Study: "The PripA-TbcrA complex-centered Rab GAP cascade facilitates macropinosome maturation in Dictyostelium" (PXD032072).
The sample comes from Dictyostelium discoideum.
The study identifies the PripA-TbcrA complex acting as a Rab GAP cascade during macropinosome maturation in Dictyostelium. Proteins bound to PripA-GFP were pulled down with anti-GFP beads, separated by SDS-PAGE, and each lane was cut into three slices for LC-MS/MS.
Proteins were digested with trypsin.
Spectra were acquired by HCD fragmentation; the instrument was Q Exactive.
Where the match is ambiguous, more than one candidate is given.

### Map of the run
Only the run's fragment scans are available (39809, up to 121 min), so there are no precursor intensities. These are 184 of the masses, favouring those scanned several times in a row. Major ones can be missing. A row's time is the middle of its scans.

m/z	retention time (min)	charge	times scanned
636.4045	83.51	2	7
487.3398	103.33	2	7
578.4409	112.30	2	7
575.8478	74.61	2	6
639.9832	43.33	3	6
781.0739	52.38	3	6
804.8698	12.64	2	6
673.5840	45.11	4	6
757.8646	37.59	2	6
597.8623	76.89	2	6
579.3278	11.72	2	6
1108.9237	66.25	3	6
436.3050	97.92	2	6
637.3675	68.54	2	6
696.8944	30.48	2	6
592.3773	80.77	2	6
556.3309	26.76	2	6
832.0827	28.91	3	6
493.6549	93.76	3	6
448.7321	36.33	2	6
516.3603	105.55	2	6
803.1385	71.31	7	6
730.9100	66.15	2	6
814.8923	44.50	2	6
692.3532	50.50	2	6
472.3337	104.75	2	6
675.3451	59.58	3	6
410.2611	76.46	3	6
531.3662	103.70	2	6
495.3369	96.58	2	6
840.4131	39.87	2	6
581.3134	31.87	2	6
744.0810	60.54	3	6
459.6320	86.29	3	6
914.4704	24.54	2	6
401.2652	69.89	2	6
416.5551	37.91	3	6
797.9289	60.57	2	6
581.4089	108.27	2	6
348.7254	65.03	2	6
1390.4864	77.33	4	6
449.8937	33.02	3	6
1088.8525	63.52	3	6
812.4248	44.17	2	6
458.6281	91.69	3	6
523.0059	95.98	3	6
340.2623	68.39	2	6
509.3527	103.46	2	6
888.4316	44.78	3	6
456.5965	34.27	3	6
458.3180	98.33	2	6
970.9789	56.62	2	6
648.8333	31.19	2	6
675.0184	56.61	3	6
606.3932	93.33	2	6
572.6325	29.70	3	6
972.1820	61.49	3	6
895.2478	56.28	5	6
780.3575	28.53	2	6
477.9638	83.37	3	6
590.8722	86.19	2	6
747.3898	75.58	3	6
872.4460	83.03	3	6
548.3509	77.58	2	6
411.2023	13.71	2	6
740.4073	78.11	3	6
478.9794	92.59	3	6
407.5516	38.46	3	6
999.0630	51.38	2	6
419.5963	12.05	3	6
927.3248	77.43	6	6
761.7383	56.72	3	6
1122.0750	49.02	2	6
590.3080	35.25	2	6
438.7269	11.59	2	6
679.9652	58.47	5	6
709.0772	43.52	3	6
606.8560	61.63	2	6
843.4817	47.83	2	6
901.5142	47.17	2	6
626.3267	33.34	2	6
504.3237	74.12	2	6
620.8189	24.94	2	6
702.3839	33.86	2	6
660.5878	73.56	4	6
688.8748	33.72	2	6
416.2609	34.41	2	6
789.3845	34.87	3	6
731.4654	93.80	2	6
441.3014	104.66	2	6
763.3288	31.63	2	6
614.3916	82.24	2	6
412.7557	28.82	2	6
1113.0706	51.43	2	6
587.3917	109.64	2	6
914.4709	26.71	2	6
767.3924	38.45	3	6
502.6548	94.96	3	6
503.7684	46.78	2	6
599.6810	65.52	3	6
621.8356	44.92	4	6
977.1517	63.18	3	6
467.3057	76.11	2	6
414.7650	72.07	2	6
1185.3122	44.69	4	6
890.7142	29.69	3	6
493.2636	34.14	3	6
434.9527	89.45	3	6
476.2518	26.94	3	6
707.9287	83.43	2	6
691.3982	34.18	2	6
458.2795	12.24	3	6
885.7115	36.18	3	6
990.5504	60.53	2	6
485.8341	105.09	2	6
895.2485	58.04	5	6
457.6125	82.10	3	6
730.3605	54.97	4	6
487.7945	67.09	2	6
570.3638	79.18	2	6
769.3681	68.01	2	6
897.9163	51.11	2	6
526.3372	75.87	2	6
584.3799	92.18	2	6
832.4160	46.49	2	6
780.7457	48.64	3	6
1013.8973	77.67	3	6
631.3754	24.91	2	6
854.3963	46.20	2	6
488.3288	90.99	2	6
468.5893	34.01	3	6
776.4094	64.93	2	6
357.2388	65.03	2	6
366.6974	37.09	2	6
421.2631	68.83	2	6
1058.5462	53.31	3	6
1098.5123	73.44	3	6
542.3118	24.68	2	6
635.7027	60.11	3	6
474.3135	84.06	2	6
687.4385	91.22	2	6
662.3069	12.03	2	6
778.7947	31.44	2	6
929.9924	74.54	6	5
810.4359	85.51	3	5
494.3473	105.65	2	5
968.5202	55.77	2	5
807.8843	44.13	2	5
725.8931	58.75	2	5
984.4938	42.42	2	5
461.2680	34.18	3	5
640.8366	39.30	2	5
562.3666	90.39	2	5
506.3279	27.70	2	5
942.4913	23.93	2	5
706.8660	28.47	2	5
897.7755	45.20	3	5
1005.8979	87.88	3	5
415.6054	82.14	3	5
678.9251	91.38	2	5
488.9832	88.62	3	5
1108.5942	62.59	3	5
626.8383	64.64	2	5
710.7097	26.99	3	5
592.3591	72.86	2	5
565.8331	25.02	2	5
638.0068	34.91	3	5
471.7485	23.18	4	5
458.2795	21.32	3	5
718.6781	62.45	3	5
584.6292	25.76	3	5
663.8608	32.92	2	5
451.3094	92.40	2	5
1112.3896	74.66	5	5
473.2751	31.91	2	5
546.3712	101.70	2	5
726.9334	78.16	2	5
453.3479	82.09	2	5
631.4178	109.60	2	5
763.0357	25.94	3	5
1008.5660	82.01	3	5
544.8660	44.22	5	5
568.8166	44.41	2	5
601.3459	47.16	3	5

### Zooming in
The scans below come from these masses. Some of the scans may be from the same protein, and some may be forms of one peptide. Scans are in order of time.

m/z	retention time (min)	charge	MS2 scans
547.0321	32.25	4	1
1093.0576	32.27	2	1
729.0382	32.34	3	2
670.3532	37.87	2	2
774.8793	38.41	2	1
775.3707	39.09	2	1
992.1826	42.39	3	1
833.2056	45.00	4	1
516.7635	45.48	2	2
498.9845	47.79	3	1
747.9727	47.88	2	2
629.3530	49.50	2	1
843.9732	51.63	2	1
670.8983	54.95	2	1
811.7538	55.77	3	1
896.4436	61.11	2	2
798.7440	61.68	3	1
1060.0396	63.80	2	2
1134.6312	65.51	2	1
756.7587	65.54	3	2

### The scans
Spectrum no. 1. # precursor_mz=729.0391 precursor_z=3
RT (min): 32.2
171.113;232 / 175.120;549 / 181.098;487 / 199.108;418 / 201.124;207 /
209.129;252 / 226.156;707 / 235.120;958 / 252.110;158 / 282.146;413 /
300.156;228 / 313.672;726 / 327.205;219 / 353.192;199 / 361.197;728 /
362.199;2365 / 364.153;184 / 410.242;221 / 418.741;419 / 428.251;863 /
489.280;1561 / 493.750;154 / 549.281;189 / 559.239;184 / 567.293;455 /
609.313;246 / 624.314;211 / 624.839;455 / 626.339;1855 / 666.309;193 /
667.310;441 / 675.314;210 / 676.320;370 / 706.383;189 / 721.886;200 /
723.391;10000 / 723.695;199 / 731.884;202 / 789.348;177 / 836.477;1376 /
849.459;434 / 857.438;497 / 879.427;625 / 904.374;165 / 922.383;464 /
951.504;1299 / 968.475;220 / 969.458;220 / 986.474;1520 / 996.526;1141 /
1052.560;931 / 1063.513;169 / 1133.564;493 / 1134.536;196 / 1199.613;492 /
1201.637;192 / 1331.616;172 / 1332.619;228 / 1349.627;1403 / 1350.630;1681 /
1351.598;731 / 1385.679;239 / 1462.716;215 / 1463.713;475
Fragment matches:
y1+ +R 175.120
y4+ +SNI 489.280
y5++ +H 313.672
y6+ +P 723.391
y6++ 362.199
y7+ +I 836.477
y7++ 418.741
y8+ +D 951.504
y9+ +T 1052.560
y10+ +F 1199.613
y12+ +GE 1385.679
y16++ 879.427
b2+ +KP 226.156
b3+ +T 327.205
b4+ +T 428.251
b9+ 857.438
b10+ +E 986.474
b10++ 493.750
b13+ +FTD 1349.627
b13++ 675.314
b14+ +I 1462.716
y6-H2O++ 353.192
b2-NH3+ 209.129
b4-H2O+ 410.242
b10-H2O+ 968.475
b10-NH3+ 969.458
b13-H2O+ 1331.616
b13-H2O++ 666.309
int(PT-CO) 171.113
int(PT-H2O) 181.098
int(PT) 199.108
int(PH) 235.120
int(PTT-H2O) 282.146
int(PTT) 300.156
int(FTD) 364.153
int(PHSNI) 549.281
int(PTSSGE) 559.239
b13-H2O+ isotope 1332.619
b13+ isotope 1350.630
Interpretation: KPTTPTSSGEFTDIPHSNIR
Assignment confidence: confident
Protein: Dihydrolipoyllysine-residue acetyltransferase component of pyruvate dehydrogenase complex, mitochondrial (pdhC, P36413)

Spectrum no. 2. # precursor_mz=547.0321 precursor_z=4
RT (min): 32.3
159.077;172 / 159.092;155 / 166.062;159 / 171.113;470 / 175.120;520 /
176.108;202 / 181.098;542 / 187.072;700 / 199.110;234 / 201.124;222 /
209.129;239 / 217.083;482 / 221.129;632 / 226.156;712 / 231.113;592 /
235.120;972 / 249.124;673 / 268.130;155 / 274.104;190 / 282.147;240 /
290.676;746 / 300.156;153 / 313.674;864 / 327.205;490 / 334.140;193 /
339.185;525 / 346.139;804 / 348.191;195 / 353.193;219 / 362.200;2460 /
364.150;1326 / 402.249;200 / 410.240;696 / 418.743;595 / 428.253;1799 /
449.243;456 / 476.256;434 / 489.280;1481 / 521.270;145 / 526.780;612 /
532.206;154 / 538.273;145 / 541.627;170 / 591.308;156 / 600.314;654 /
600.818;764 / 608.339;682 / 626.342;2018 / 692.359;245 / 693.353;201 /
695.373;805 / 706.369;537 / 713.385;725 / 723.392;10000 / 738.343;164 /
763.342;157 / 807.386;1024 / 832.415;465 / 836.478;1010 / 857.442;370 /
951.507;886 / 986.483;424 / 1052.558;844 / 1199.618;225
The same neutral mass as scan 1, in a different charge state and at about the same time. The peaks in common include that scan's y4+, y6+, y6++, y7+, y7++, y8+, y9+ and y10+.
Fragment matches:
y1+ +R 175.120
y3+ +NI 402.249
y4+ +S 489.280
y6+ +PH 723.392
y6++ 362.200
y7+ +I 836.478
y7++ 418.743
y8+ +D 951.507
y8++ 476.256
y9+ +T 1052.558
y9++ 526.780
y10+ +F 1199.618
y10++ 600.314
y12++ +GE 693.353
b2+ +KP 226.156
b3+ +T 327.205
b4+ +T 428.253
b7+ +PTS 713.385
b9+ +SG 857.442
b10+ +E 986.483
y6-NH3+ 706.369
y6-H2O++ 353.193
y10-H2O++ 591.308
b2-NH3+ 209.129
b4-H2O+ 410.240
b6-H2O+ 608.339
b7-H2O+ 695.373
b7-H2O++ 348.191
int(GE-CO) 159.077
int(PT-CO) 171.113
int(PT-H2O) 181.098
int(GE) 187.072
int(PT) 199.110
int(TD) 217.083
int(FT-CO) 221.129
int(FT-H2O) 231.113
int(PH) 235.120
int(FT) 249.124
int(SGE) 274.104
int(PTT-H2O) 282.147
int(PTT) 300.156
int(GEF) 334.140
int(FTD-H2O) 346.139
int(FTD) 364.150
y10++ isotope 600.818
Interpretation: KPTTPTSSGEFTDIPHSNIR
Assignment confidence: confident
Protein: Dihydrolipoyllysine-residue acetyltransferase component of pyruvate dehydrogenase complex, mitochondrial (pdhC, P36413)

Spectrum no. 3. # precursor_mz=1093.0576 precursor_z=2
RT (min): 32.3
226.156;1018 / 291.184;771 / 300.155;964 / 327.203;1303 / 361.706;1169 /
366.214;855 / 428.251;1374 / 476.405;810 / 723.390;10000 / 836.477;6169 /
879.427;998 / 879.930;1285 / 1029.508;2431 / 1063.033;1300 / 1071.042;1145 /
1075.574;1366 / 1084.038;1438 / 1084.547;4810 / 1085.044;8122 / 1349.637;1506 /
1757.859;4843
Same neutral mass as scan 2, in a different charge state and at about the same time. Shared peaks include scan 2's b2+, b3+, b4+, y6+ and y7+.
Fragment matches:
y6+ 723.390
y7+ +I 836.477
y16+ 1757.859
y16++ 879.427
b2+ +KP 226.156
b3+ +T 327.203
b4+ +T 428.251
b13+ 1349.637
p-H2O++ 1084.038
p-NH3++ 1084.547
int(PTT) 300.155
y16++ isotope 879.930
p-NH3++ isotope 1085.044
Interpretation: KPTTPTSSGEFTDIPHSNIR
Assignment confidence: probable
Protein: Dihydrolipoyllysine-residue acetyltransferase component of pyruvate dehydrogenase complex, mitochondrial (pdhC, P36413)

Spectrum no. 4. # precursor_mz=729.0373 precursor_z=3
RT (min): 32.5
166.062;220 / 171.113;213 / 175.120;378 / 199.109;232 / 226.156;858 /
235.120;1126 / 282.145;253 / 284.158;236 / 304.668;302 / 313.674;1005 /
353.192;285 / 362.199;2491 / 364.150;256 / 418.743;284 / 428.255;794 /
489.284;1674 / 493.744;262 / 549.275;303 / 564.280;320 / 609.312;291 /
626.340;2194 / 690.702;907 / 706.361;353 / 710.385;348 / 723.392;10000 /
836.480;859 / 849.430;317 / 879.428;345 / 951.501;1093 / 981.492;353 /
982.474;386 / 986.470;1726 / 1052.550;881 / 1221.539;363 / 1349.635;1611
The same precursor as scan 1 and at about the same time. Shared peaks include scan 1's y4+, y6+, y6++, y7+, y7++, y8+, y9+ and y16++.
Fragment matches:
y1+ +R 175.120
y4+ +SNI 489.284
y6+ +PH 723.392
y6++ 362.199
y7+ +I 836.480
y7++ 418.743
y8+ +D 951.501
y9+ +T 1052.550
y16++ 879.428
b2+ +KP 226.156
b4+ +TT 428.255
b6++ +PT 313.674
b10+ 986.470
b10++ 493.744
b13+ +FTD 1349.635
y5-NH3+ 609.312
y6-NH3+ 706.361
y6-H2O++ 353.192
int(PT-CO) 171.113
int(PT) 199.109
int(PH) 235.120
int(FTD) 364.150
Interpretation: KPTTPTSSGEFTDIPHSNIR
Assignment confidence: confident
Protein: Dihydrolipoyllysine-residue acetyltransferase component of pyruvate dehydrogenase complex, mitochondrial (pdhC, P36413)

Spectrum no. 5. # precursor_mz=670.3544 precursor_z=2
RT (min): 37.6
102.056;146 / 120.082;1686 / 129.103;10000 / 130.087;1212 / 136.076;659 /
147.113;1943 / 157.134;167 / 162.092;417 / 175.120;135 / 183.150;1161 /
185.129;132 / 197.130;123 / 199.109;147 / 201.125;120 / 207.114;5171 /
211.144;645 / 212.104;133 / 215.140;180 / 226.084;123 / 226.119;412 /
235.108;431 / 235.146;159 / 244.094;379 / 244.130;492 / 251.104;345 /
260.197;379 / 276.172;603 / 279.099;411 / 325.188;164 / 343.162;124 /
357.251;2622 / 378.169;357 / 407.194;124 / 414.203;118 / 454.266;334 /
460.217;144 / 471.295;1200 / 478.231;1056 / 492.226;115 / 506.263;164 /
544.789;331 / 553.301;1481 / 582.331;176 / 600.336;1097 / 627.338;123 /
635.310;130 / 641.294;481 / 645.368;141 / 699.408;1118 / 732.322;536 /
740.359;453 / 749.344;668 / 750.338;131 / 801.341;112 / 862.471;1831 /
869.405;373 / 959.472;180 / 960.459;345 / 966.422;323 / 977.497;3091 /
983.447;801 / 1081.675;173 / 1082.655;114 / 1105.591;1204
Fragment matches:
y1+ +K 147.113
y2+ +I 260.197
y3+ +P 357.251
y4+ +N 471.295
y5+ +E 600.336
y6+ +V 699.408
y7+ +Y 862.471
y8+ +D 977.497
y9+ +K 1105.591
y9++ 553.301
b2+ +SF 235.108
b4+ +KD 478.231
b5+ +Y 641.294
b6+ +V 740.359
b7+ +E 869.405
b8+ +N 983.447
b8++ 492.226
y1-H2O+ 129.103
y1-NH3+ 130.087
y4-NH3+ 454.266
y5-H2O+ 582.331
y9-NH3++ 544.789
b4-H2O+ 460.217
b8-NH3+ 966.422
a2+ 207.114
int(PI-CO) 183.150
int(PI) 211.144
int(NP) 212.104
int(EN-H2O) 226.084
int(EN) 244.094
int(KD) 244.130
int(DY-CO) 251.104
int(FK) 276.172
int(DY) 279.099
int(NPI) 325.188
int(VEN) 343.162
int(DYV) 378.169
int(KDY) 407.194
int(KDYV) 506.263
immonium E 102.056
immonium F 120.082
immonium Y 136.076
Interpretation: SFKDYVENPIK
Assignment confidence: confident
Protein: Dihydrolipoyllysine-residue acetyltransferase component of pyruvate dehydrogenase complex, mitochondrial (pdhC, P36413)

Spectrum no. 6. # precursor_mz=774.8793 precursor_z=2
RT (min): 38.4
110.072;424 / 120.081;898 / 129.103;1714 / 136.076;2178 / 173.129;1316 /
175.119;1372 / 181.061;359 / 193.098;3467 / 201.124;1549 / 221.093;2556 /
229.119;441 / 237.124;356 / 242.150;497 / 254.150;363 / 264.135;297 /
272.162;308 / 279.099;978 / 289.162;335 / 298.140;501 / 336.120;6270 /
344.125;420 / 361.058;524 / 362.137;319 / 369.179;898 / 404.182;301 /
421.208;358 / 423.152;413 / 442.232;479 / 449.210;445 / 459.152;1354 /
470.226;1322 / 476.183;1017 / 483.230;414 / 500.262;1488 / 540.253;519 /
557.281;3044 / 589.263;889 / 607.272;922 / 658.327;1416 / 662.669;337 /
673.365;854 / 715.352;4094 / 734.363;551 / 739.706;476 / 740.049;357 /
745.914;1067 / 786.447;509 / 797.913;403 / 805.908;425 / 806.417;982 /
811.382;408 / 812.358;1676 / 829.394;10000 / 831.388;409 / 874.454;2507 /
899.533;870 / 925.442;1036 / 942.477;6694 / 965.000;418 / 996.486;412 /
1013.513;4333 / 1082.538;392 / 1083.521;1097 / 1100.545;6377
Fragment matches:
y1+ +R 175.119
y2+ +N 289.162
y4+ +PN 500.262
y5+ +G 557.281
y6+ +T 658.327
y7+ +G 715.352
y8+ +N 829.394
y9+ +I 942.477
y10+ +A 1013.513
y11+ +S 1100.545
b2+ +GY 221.093
b3+ +D 336.120
b4+ +L 449.210
b6+ +SA 607.272
y4-NH3+ 483.230
y5-NH3+ 540.253
y8-H2O+ 811.382
y8-NH3+ 812.358
y9-NH3+ 925.442
y10-NH3+ 996.486
y11-H2O+ 1082.538
y11-NH3+ 1083.521
b6-H2O+ 589.263
a2+ 193.098
a4+ 421.208
int(LS-CO) 173.129
int(LS) 201.124
int(DL) 229.119
int(LSA-H2O) 254.150
int(LSA) 272.162
int(YD) 279.099
immonium Y 136.076
Interpretation: GYDLSAINGTGPNNR
Assignment confidence: confident
Protein: Dihydrolipoyllysine-residue acetyltransferase component of pyruvate dehydrogenase complex, mitochondrial (pdhC, P36413)

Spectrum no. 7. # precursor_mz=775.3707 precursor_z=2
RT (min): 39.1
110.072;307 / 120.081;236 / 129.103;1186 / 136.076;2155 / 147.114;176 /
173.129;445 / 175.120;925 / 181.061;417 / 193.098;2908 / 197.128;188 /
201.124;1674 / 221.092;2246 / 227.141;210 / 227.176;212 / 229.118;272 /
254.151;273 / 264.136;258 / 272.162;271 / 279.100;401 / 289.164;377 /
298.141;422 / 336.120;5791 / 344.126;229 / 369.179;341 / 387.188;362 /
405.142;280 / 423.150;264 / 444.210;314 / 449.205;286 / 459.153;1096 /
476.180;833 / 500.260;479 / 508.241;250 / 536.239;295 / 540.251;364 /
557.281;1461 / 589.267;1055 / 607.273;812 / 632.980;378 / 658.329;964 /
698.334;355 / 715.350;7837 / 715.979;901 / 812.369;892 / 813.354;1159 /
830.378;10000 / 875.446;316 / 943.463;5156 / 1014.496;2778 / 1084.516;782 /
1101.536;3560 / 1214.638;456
Against scan 6, this peptide measures about 0.98 Da heavier. The peaks in common include scan 6's b4+, b6+, y1+, y2+, y4+, y5+, y6+ and y7+. Shifted by that mass: that scan's y8+ to 830.378, y9+ to 943.463, y10+ to 1014.496, y11+ to 1101.536.
Fragment matches:
y1+ +R 175.120
y2+ +N 289.164
y4+ +PN 500.260
y5+ +G 557.281
y6+ +T 658.329
y7+ +G 715.350
y8+ +N(+0.98) 830.378
y9+ +I 943.463
y10+ +A 1014.496
y11+ +S 1101.536
b2+ +GY 221.092
b3+ +D 336.120
b4+ +L 449.205
b5+ +S 536.239
b6+ +A 607.273
y5-NH3+ 540.251
y8-H2O+ 812.369
y8-NH3+ 813.354
y11-NH3+ 1084.516
b6-H2O+ 589.267
a2+ 193.098
a5+ 508.241
int(LS-CO) 173.129
int(LS) 201.124
int(DL) 229.118
int(LSA-H2O) 254.151
int(LSA) 272.162
int(YD) 279.100
int(DLSA) 387.188
immonium Y 136.076
Interpretation: GYDLSAIN(+0.98)GTGPNNR
Assignment confidence: confident
Protein: Dihydrolipoyllysine-residue acetyltransferase component of pyruvate dehydrogenase complex, mitochondrial (pdhC, P36413)

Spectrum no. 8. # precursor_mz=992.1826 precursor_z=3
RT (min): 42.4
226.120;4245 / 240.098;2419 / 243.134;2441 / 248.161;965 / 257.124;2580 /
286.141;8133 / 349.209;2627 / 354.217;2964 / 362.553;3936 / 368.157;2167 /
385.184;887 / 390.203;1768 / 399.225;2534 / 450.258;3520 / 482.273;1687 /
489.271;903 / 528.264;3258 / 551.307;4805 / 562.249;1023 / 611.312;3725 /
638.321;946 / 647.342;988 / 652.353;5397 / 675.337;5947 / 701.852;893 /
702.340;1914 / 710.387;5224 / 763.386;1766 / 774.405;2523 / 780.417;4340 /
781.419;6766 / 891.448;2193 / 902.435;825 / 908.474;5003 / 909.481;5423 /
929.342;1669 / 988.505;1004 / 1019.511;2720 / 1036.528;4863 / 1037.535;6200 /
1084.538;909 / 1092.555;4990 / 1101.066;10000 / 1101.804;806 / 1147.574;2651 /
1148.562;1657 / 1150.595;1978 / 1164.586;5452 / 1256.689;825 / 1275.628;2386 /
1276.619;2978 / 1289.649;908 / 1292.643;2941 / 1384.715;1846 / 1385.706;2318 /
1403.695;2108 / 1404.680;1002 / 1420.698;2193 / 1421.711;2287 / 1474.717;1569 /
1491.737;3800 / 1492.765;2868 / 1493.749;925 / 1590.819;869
Fragment matches:
y2+ +TK 248.161
y3+ +T 349.209
y4+ +T 450.258
y5+ +T 551.307
y6+ +T 652.353
y7+ +Q 780.417
y8+ +Q 908.474
y9+ +Q 1036.528
y10+ +Q 1164.586
y11+ +Q 1292.643
y12+ +Q 1420.698
y13+ +A 1491.737
y14+ +V 1590.819
y17++ +KQE 988.505
y19++ +PQ 1101.066
y20++ +V 1150.595
b3+ +ADV 286.141
b4+ +L 399.225
b5+ +E 528.264
b6+ +F 675.337
b7+ +V 774.405
b12+ 1384.715
y7-NH3+ 763.386
y8-NH3+ 891.448
y9-NH3+ 1019.511
y10-NH3+ 1147.574
y11-NH3+ 1275.628
y11-NH3++ 638.321
y12-NH3+ 1403.695
y12-H2O++ 701.852
y12-NH3++ 702.340
y13-NH3+ 1474.717
y19-NH3++ 1092.555
a6+ 647.342
int(PQ) 226.120
int(LE) 243.134
int(QQ) 257.124
int(PQK) 354.217
int(QQQ) 385.184
int(LEF) 390.203
int(PQKQ) 482.273
int(VLEF) 489.271
int(PQKQE) 611.312
int(PQKQEV) 710.387
y8+ isotope 909.481
y9+ isotope 1037.535
y12+ isotope 1421.711
Interpretation: ADVLEFVPQKQEVAQQQQQQTTTTTK
Assignment confidence: confident
Protein: Dihydrolipoyllysine-residue acetyltransferase component of pyruvate dehydrogenase complex, mitochondrial (pdhC, P36413)

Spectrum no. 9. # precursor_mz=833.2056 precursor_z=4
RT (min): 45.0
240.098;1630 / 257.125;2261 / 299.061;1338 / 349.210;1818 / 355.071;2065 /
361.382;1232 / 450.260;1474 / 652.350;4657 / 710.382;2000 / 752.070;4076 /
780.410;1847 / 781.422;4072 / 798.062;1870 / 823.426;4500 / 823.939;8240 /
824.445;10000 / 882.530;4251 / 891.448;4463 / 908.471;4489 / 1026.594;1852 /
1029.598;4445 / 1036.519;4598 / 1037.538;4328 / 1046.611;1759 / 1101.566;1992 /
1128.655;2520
Fragment matches:
y3+ +TTK 349.210
y4+ +T 450.260
y6+ +TT 652.350
y7+ +Q 780.410
y8+ +Q 908.471
y9+ +Q 1036.519
b8+ 882.530
b9+ +F 1029.598
b10+ +V 1128.655
y8-NH3+ 891.448
int(PQKQEV) 710.382
Interpretation: ILKADVLEFVPQKQEVAQQQQQQTTTTTK with an M+1 precursor
Assignment confidence: possible
Alternatives: ILKADVLEFVPQKQEVAQ(+0.98)QQQQQTTTTTK - unlikely; ILKADVLEFVPQKQ(+0.98)EVAQQQQQQTTTTTK - unlikely; ILKADVLEFVPQKQEVAQQ(+0.98)QQQQTTTTTK - unlikely
Protein: Dihydrolipoyllysine-residue acetyltransferase component of pyruvate dehydrogenase complex, mitochondrial (pdhC, P36413), if the peptide is right

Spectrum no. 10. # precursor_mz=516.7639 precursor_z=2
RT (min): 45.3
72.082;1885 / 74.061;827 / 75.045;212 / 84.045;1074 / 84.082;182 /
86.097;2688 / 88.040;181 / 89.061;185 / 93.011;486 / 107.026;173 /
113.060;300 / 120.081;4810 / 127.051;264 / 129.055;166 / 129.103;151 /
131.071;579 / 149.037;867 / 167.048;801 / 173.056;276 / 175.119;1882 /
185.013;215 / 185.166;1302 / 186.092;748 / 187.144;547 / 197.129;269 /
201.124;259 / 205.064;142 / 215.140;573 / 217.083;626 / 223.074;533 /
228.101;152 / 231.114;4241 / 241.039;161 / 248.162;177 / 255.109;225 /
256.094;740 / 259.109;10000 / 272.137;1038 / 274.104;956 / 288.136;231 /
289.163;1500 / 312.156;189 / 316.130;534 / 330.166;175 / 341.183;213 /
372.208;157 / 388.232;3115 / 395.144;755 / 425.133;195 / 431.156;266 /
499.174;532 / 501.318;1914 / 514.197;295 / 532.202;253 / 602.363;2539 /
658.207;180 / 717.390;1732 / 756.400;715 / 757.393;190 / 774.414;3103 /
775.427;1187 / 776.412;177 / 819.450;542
Fragment matches:
y1+ +R 175.119
y2+ +N 289.163
y6+ 774.414
b2+ +(-17.03)-QF 259.109
y2-NH3+ 272.137
y6-H2O+ 756.400
y6-NH3+ 757.393
a1+ 84.045
a2+ 231.114
immonium K-NH3 84.082
immonium L/I 86.097
immonium D 88.040
immonium F 120.081
Interpretation: (-17.03)-QFEKDLNR
Assignment confidence: likely
Protein: Rho GTPase-activating protein gacB (gacB, Q54XW7), if the peptide is right

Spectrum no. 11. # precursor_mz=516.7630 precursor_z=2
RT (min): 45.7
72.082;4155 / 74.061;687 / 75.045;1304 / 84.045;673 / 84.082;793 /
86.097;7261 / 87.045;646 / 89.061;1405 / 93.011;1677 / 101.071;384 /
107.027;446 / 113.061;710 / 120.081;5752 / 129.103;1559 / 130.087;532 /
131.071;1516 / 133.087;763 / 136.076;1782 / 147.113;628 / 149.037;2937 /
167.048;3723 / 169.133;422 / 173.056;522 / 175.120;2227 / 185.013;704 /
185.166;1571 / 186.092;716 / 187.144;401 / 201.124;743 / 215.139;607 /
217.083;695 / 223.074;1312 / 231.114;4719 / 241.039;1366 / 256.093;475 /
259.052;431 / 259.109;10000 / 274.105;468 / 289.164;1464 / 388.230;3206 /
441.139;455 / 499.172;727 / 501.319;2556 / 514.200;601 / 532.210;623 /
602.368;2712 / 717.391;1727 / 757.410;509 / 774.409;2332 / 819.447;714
Fragment matches:
y1+ +R 175.120
y2+ +N 289.164
y6+ 774.409
b2+ +(-17.03)-QF 259.109
a1+ 84.045
a2+ 231.114
immonium K-NH3 84.082
immonium L/I 86.097
immonium Q 101.071
immonium F 120.081
Interpretation: (-17.03)-QFEKDLNR
Assignment confidence: probable
Protein: Rho GTPase-activating protein gacB (gacB, Q54XW7)

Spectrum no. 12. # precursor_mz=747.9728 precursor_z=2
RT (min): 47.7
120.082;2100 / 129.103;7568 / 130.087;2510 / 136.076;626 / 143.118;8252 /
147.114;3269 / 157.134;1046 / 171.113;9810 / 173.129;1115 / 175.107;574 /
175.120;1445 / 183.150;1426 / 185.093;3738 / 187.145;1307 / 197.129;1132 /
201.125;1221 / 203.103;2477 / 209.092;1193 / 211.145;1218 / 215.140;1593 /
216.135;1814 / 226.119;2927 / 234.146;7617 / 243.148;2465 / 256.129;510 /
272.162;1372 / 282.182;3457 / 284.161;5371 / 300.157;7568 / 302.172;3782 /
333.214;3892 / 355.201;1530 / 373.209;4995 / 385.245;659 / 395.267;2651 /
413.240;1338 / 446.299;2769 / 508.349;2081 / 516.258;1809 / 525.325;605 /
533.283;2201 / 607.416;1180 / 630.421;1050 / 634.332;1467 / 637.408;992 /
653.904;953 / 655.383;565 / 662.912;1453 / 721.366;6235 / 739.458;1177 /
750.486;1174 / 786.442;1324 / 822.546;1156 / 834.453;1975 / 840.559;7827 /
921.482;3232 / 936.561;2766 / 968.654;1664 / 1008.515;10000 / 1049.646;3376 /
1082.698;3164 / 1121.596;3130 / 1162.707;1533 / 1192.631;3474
Fragment matches:
y1+ +K 147.114
y2+ +S 234.146
y3+ +V 333.214
y4+ +I 446.299
y6+ +AI 630.421
y8+ +PI 840.559
y9+ +K 968.654
y10+ +N 1082.698
y12++ +EI 662.912
b2+ +GI 171.113
b3+ +E 300.157
b4+ +I 413.240
b6+ +NK 655.383
b9+ +PIA 936.561
b10+ +I 1049.646
b10++ 525.325
y1-H2O+ 129.103
y1-NH3+ 130.087
y2-H2O+ 216.135
y8-H2O+ 822.546
a2+ 143.118
a3+ 272.162
a4+ 385.245
p-NH3++ 739.458
int(PI-CO) 183.150
int(PI) 211.145
int(NK) 243.148
int(PIA) 282.182
int(PIAI) 395.267
int(PIAII) 508.349
int(PIAIIV) 607.416
Interpretation: GIEINKPIAIIVSK
Assignment confidence: confident
Protein: Dihydrolipoyllysine-residue acetyltransferase component of pyruvate dehydrogenase complex, mitochondrial (pdhC, P36413)

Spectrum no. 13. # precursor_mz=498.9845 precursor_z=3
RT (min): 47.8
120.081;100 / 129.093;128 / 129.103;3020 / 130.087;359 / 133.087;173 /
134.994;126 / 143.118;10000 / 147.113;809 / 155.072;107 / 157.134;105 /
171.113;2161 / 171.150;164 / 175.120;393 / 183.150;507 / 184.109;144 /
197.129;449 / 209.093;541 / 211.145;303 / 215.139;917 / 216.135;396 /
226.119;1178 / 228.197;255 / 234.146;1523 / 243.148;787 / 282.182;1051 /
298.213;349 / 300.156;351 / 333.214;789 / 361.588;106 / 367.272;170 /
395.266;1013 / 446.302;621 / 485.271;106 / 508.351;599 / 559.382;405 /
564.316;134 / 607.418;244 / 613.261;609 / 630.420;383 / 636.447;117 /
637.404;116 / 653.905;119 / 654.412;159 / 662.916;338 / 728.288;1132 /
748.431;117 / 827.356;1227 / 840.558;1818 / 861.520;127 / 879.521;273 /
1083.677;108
The same neutral mass as scan 12, at another charge and at about the same time. The peaks in common include scan 12's b3+, y1+, y2+, y3+, y4+, y6+, y8+ and y12++.
Fragment matches:
y1+ +K 147.113
y2+ +S 234.146
y3+ +V 333.214
y4+ +I 446.302
y5+ +I 559.382
y6+ +A 630.420
y8+ +PI 840.558
y12++ 662.916
b2+ +GI 171.113
b3+ +E 300.156
y1-H2O+ 129.103
y1-NH3+ 130.087
y2-H2O+ 216.135
y4-NH3++ 215.139
y12-H2O++ 653.905
a2+ 143.118
int(PI-CO) 183.150
int(PI) 211.145
int(NK) 243.148
int(PIA) 282.182
int(IAI) 298.213
int(PIAI) 395.266
int(EINK) 485.271
int(PIAII) 508.351
int(PIAIIV) 607.418
y12-H2O++ isotope 654.412
Interpretation: GIEINKPIAIIVSK
Assignment confidence: confident
Protein: Dihydrolipoyllysine-residue acetyltransferase component of pyruvate dehydrogenase complex, mitochondrial (pdhC, P36413)

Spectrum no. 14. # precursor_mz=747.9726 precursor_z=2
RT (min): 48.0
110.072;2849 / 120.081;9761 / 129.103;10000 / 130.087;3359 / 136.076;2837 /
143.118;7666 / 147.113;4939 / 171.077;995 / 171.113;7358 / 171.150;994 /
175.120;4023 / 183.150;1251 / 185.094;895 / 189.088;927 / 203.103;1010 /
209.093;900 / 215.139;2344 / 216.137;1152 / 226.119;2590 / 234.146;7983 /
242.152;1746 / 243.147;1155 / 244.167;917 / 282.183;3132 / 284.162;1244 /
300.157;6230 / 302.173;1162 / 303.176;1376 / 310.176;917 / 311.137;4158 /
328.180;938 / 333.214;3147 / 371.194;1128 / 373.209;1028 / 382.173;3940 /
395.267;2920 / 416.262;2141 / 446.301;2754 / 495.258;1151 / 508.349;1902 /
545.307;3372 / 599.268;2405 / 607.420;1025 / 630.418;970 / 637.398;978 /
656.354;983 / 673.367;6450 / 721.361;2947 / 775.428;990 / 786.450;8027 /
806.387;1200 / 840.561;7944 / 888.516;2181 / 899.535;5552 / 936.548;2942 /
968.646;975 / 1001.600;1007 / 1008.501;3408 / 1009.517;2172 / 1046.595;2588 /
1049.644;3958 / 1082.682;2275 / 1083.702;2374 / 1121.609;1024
Same precursor as scan 12 and at about the same time. Shared peaks include that scan's y1+, y2+, y3+, y4+, y6+, y8+, y9+ and y10+.
Fragment matches:
y1+ +K 147.113
y2+ +S 234.146
y3+ +V 333.214
y4+ +I 446.301
y6+ +AI 630.418
y8+ +PI 840.561
y9+ +K 968.646
y10+ +N 1082.682
b2+ +GI 171.113
b3+ +E 300.157
b9+ 936.548
b10+ +I 1049.644
y1-H2O+ 129.103
y1-NH3+ 130.087
y2-H2O+ 216.137
a2+ 143.118
int(PIA) 282.183
int(PIAI) 395.267
int(PIAII) 508.349
int(PIAIIV) 607.420
Interpretation: GIEINKPIAIIVSK
Assignment confidence: confident
Protein: Dihydrolipoyllysine-residue acetyltransferase component of pyruvate dehydrogenase complex, mitochondrial (pdhC, P36413)
Further peaks fit a co-eluting peptide: ESMVAHQTQNAFLLQEIQR [z=3] - y1+ 175.120, y2+ 303.176, y3+ 416.262, y4+ 545.307, y5+ 673.367, y6+ 786.450, y7+ 899.535, y8+ 1046.595

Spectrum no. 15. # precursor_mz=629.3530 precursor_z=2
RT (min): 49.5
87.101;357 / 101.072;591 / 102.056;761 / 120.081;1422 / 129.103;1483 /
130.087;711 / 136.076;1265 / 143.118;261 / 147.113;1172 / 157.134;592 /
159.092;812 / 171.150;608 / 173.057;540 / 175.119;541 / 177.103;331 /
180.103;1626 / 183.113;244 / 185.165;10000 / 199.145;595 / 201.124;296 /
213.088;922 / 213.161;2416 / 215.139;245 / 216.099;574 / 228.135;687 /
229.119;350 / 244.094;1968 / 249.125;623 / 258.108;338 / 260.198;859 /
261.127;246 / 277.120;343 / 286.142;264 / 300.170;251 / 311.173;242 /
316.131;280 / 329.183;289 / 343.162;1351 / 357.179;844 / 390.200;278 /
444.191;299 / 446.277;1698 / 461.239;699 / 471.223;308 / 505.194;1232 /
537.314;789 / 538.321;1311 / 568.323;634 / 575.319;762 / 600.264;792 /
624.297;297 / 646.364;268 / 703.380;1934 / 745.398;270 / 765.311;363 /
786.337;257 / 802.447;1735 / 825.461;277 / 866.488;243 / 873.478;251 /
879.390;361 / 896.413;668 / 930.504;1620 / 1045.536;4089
Fragment matches:
y1+ +K 147.113
y2+ +L 260.198
y3+ +W 446.277
y4+ +E 575.319
y5+ +A 646.364
y6+ +G 703.380
y7+ +V 802.447
y8+ +A 873.478
y9+ +G 930.504
y10+ +D 1045.536
b2+ +VI 213.161
y1-H2O+ 129.103
y1-NH3+ 130.087
a2+ 185.165
int(DG) 173.057
int(ID-CO) 201.124
int(GAV) 228.135
int(ID) 229.119
int(DGA) 244.094
int(GAE) 258.108
int(IDG) 286.142
int(WL) 300.170
int(EW) 316.131
int(DGAV) 343.162
int(IDGA) 357.179
int(GAEW) 444.191
immonium E 102.056
immonium W 159.092
Interpretation: VIDGAVGAEWLK
Assignment confidence: confident
Protein: Dihydrolipoyllysine-residue acetyltransferase component of pyruvate dehydrogenase complex, mitochondrial (pdhC, P36413)

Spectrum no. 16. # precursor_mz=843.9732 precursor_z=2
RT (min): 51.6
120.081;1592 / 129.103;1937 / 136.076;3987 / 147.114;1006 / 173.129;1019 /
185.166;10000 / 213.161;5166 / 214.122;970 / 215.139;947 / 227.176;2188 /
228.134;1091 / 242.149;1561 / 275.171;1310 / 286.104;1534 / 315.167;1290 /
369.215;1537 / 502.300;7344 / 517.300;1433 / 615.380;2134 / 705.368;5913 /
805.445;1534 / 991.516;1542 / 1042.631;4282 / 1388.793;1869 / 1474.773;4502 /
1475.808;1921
Fragment matches:
y1+ +K 147.114
y2+ +Q 275.171
y4+ +NL 502.300
y5+ +I 615.380
y9+ 1042.631
y13+ 1474.773
b2+ +VI 213.161
y1-H2O+ 129.103
b4-H2O+ 369.215
a2+ 185.166
int(LI) 227.176
int(IN) 228.134
int(LQ) 242.149
int(SIN) 315.167
Interpretation: VISSEESINLINLQK
Assignment confidence: probable
Protein: Large ribosomal subunit protein uL3m (mrpl3, Q54I61)

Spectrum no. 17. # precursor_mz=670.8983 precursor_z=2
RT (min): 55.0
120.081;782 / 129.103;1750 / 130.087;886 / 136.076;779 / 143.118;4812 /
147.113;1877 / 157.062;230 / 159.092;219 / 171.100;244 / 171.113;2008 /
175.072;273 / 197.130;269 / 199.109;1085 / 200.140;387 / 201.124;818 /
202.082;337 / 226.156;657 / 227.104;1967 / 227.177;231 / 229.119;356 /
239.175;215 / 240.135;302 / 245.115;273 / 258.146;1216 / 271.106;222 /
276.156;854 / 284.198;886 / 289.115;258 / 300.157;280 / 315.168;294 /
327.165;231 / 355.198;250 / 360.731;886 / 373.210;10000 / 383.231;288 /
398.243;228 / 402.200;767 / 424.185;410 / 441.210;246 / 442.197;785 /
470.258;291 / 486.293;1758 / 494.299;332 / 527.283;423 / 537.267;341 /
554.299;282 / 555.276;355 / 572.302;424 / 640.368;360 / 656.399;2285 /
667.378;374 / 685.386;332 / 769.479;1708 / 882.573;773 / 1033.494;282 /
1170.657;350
Fragment matches:
y1+ +K 147.113
y2+ +E 276.156
y3+ +P 373.210
y4+ +I 486.293
y6+ +GI 656.399
y7+ +I 769.479
y8+ +L 882.573
y11+ +SSN 1170.657
b2+ +GL 171.113
b3+ +S 258.146
b6+ +SNL 572.302
b7+ +I 685.386
y1-H2O+ 129.103
y1-NH3+ 130.087
y3-H2O+ 355.198
b3-H2O+ 240.135
b4-H2O+ 327.165
b5-H2O+ 441.210
b5-NH3+ 442.197
b6-H2O+ 554.299
b6-NH3+ 555.276
b7-H2O+ 667.378
a2+ 143.118
int(SS-H2O) 157.062
int(SS) 175.072
int(PE-CO) 199.109
int(LS) 201.124
int(SN) 202.082
int(PE) 227.104
int(LI) 227.177
int(SSN-H2O) 271.106
int(LIG) 284.198
int(SSN) 289.115
int(SNL) 315.168
int(NLIG) 398.243
int(LSSN) 402.200
Interpretation: GLSSNLIGIIPEK
Assignment confidence: confident
Protein: Mitochondrial substrate carrier family protein X (mcfX, Q86AV5)

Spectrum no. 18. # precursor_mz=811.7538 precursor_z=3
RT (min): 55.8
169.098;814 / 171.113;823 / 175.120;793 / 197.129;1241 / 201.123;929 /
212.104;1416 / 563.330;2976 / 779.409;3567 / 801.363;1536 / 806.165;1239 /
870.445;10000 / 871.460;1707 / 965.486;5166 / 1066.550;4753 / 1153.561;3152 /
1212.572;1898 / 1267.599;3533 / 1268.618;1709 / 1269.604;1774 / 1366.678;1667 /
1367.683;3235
Fragment matches:
y1+ +R 175.120
y4+ +QFI 563.330
y6+ +TD 779.409
y7+ +W 965.486
y9+ +ST 1153.561
y10+ +N 1267.599
y11+ +V 1366.678
b9+ 870.445
b11+ +PV 1066.550
b3-H2O+ 212.104
int(PV) 197.129
y11+ isotope 1367.683
Interpretation: ASAAALRDNPVVNSTWTDQFIR with an M+1 precursor
Assignment confidence: probable
Protein: Dihydrolipoyllysine-residue acetyltransferase component of pyruvate dehydrogenase complex, mitochondrial (pdhC, P36413)

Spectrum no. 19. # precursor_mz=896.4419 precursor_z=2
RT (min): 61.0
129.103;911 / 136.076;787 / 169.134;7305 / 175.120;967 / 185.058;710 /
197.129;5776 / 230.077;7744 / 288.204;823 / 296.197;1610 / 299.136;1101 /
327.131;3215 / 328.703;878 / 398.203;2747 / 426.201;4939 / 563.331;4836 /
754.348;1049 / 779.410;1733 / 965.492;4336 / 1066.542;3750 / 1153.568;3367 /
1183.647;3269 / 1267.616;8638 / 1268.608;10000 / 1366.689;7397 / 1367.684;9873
Fragment matches:
y1+ +R 175.120
y2+ +I 288.204
y4+ +QF 563.331
y6+ +TD 779.410
y7+ +W 965.492
y8+ +T 1066.542
y9+ +S 1153.568
y10+ +N 1267.616
y11+ +V 1366.689
b2+ +DN 230.077
b3+ +P 327.131
b4+ +V 426.201
a3+ 299.136
a4+ 398.203
int(PV-CO) 169.134
int(PV) 197.129
int(PVV) 296.197
y11+ isotope 1367.684
Interpretation: DNPVVNSTWTDQFIR
Assignment confidence: confident
Protein: Dihydrolipoyllysine-residue acetyltransferase component of pyruvate dehydrogenase complex, mitochondrial (pdhC, P36413)

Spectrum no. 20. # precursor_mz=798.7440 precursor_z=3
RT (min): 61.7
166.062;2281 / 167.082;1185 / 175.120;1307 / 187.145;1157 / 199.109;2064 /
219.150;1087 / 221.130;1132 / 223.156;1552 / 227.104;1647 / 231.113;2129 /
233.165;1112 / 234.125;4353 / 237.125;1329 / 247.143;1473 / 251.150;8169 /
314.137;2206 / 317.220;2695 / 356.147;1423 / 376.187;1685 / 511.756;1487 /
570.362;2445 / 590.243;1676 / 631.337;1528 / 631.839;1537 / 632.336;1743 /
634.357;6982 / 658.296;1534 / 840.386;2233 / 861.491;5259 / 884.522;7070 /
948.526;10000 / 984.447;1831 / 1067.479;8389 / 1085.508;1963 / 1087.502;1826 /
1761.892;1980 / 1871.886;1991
Fragment matches:
y3+ +GIK 317.220
y6+ +GM(+15.99)L 634.357
y8+ +NL 861.491
y9+ +S 948.526
b2+ +LH 251.150
b7+ 840.386
b9+ +SG 984.447
b10+ +T 1085.508
y6-CH4SO+ 570.362
y9-CH4SO+ 884.522
b10-H2O+ 1067.479
b12-H2O++ 658.296
a2+ 223.156
int(PSE) 314.137
Interpretation: LHPSEFESGTFTISNLGM(+15.99)LGIK
Assignment confidence: probable
Protein: Dihydrolipoyllysine-residue acetyltransferase component of pyruvate dehydrogenase complex, mitochondrial (pdhC, P36413)

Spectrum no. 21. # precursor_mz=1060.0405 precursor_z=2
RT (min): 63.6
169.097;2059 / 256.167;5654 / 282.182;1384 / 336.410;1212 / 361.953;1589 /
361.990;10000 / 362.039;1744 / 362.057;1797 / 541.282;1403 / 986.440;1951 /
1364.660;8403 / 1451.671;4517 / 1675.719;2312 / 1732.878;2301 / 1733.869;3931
Fragment matches:
y13+ 1364.660
y14+ +S 1451.671
y17+ +PAL 1732.878
b3+ +VVG 256.167
int(PA) 169.097
int(PAL) 282.182
y17+ isotope 1733.869
Interpretation: VVGMPALSPSMETGGIASWTK
Assignment confidence: possible
Protein: Dihydrolipoyllysine-residue acetyltransferase component of pyruvate dehydrogenase complex, mitochondrial (pdhC, P36413), if the peptide is right

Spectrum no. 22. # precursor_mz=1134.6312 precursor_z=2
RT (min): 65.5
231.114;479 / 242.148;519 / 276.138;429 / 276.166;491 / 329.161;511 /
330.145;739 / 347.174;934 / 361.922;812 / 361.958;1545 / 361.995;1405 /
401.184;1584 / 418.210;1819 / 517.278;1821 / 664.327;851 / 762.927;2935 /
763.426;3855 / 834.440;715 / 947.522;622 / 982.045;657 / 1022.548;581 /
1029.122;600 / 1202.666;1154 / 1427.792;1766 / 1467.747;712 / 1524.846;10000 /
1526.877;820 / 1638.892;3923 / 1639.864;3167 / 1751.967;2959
Fragment matches:
y2+ +TR 276.166
y6+ 664.327
y8+ +AV 834.440
y9+ +L 947.522
y12+ +AAI 1202.666
y14+ +PQ 1427.792
y15+ +P 1524.846
y15++ 762.927
y16+ +N 1638.892
y17+ +I 1751.967
b2+ +QF 276.138
b3+ +A 347.174
b4+ +A 418.210
b5+ +V 517.278
b3-H2O+ 329.161
b3-NH3+ 330.145
b4-NH3+ 401.184
y15++ isotope 763.426
Interpretation: QFAAVINPPQAAILAVGTTETR
Assignment confidence: confident
Protein: Dihydrolipoyllysine-residue acetyltransferase component of pyruvate dehydrogenase complex, mitochondrial (pdhC, P36413)

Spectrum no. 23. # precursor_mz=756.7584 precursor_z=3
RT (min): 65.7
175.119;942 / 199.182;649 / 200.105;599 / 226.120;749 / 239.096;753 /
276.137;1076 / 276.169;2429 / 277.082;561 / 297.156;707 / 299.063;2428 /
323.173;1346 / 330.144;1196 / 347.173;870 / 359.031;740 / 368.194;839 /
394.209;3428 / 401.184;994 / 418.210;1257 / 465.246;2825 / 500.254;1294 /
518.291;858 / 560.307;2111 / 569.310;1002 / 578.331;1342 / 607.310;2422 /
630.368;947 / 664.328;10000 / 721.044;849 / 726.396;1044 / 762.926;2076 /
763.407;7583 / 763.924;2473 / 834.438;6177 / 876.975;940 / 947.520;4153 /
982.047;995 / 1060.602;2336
Same neutral mass as scan 22, at another charge and at about the same time. The peaks in common include scan 22's b2+, b3+, b4+, y2+, y6+, y8+, y9+ and y15++.
Fragment matches:
y1+ +R 175.119
y2+ +T 276.169
y5+ +TTE 607.310
y6+ +G 664.328
y8+ +AV 834.438
y9+ +L 947.520
y10+ +I 1060.602
y15++ 762.926
b2+ +QF 276.137
b3+ +A 347.173
b4+ +A 418.210
b6+ +VI 630.368
b3-NH3+ 330.144
b4-NH3+ 401.184
b5-NH3+ 500.254
b7-H2O+ 726.396
int(QA) 200.105
int(PQ) 226.120
int(PQA) 297.156
int(PPQ) 323.173
int(PQAA) 368.194
int(PPQA) 394.209
int(PPQAA) 465.246
int(PPQAAI) 578.331
Interpretation: QFAAVINPPQAAILAVGTTETR
Assignment confidence: confident
Protein: Dihydrolipoyllysine-residue acetyltransferase component of pyruvate dehydrogenase complex, mitochondrial (pdhC, P36413)

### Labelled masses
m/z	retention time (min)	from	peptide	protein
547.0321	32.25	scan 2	KPTTPTSSGEFTDIPHSNIR	pdhC
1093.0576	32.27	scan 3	KPTTPTSSGEFTDIPHSNIR	pdhC
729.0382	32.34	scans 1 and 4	KPTTPTSSGEFTDIPHSNIR	pdhC
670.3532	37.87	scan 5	SFKDYVENPIK	pdhC
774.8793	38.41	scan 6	GYDLSAINGTGPNNR	pdhC
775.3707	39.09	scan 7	GYDLSAIN(+0.98)GTGPNNR	pdhC
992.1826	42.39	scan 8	ADVLEFVPQKQEVAQQQQQQTTTTTK	pdhC
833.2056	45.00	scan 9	ILKADVLEFVPQKQEVAQQQQQQTTTTTK with an M+1 precursor (uncertain)	pdhC, if the peptide is right
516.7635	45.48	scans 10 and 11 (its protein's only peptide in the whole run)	(-17.03)-QFEKDLNR	gacB (rests on one peptide)
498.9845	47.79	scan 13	GIEINKPIAIIVSK	pdhC
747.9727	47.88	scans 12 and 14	GIEINKPIAIIVSK	pdhC
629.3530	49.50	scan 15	VIDGAVGAEWLK	pdhC
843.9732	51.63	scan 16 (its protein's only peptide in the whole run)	VISSEESINLINLQK	mrpl3 (rests on one peptide)
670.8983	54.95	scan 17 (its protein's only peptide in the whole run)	GLSSNLIGIIPEK	mcfX (rests on one peptide)
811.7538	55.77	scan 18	ASAAALRDNPVVNSTWTDQFIR with an M+1 precursor	pdhC
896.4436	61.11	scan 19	DNPVVNSTWTDQFIR	pdhC
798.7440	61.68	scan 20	LHPSEFESGTFTISNLGM(+15.99)LGIK	pdhC
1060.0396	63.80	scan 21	VVGMPALSPSMETGGIASWTK (uncertain)	pdhC, if the peptide is right
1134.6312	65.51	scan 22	QFAAVINPPQAAILAVGTTETR	pdhC
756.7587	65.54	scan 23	QFAAVINPPQAAILAVGTTETR	pdhC

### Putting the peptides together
- Scans 1, 2, 3, 4, 5, 6, 7, 8, 12, 13, 14, 15, 18, 19, 20, 22 and 23: 10 peptides of Dihydrolipoyllysine-residue acetyltransferase component of pyruvate dehydrogenase complex, mitochondrial (pdhC, P36413). These scans cover residues 149-162, 355-369, 373-418, 470-491, 540-583 and 610-632 of its 635 residues. Scans 9 and 21 may belong here too.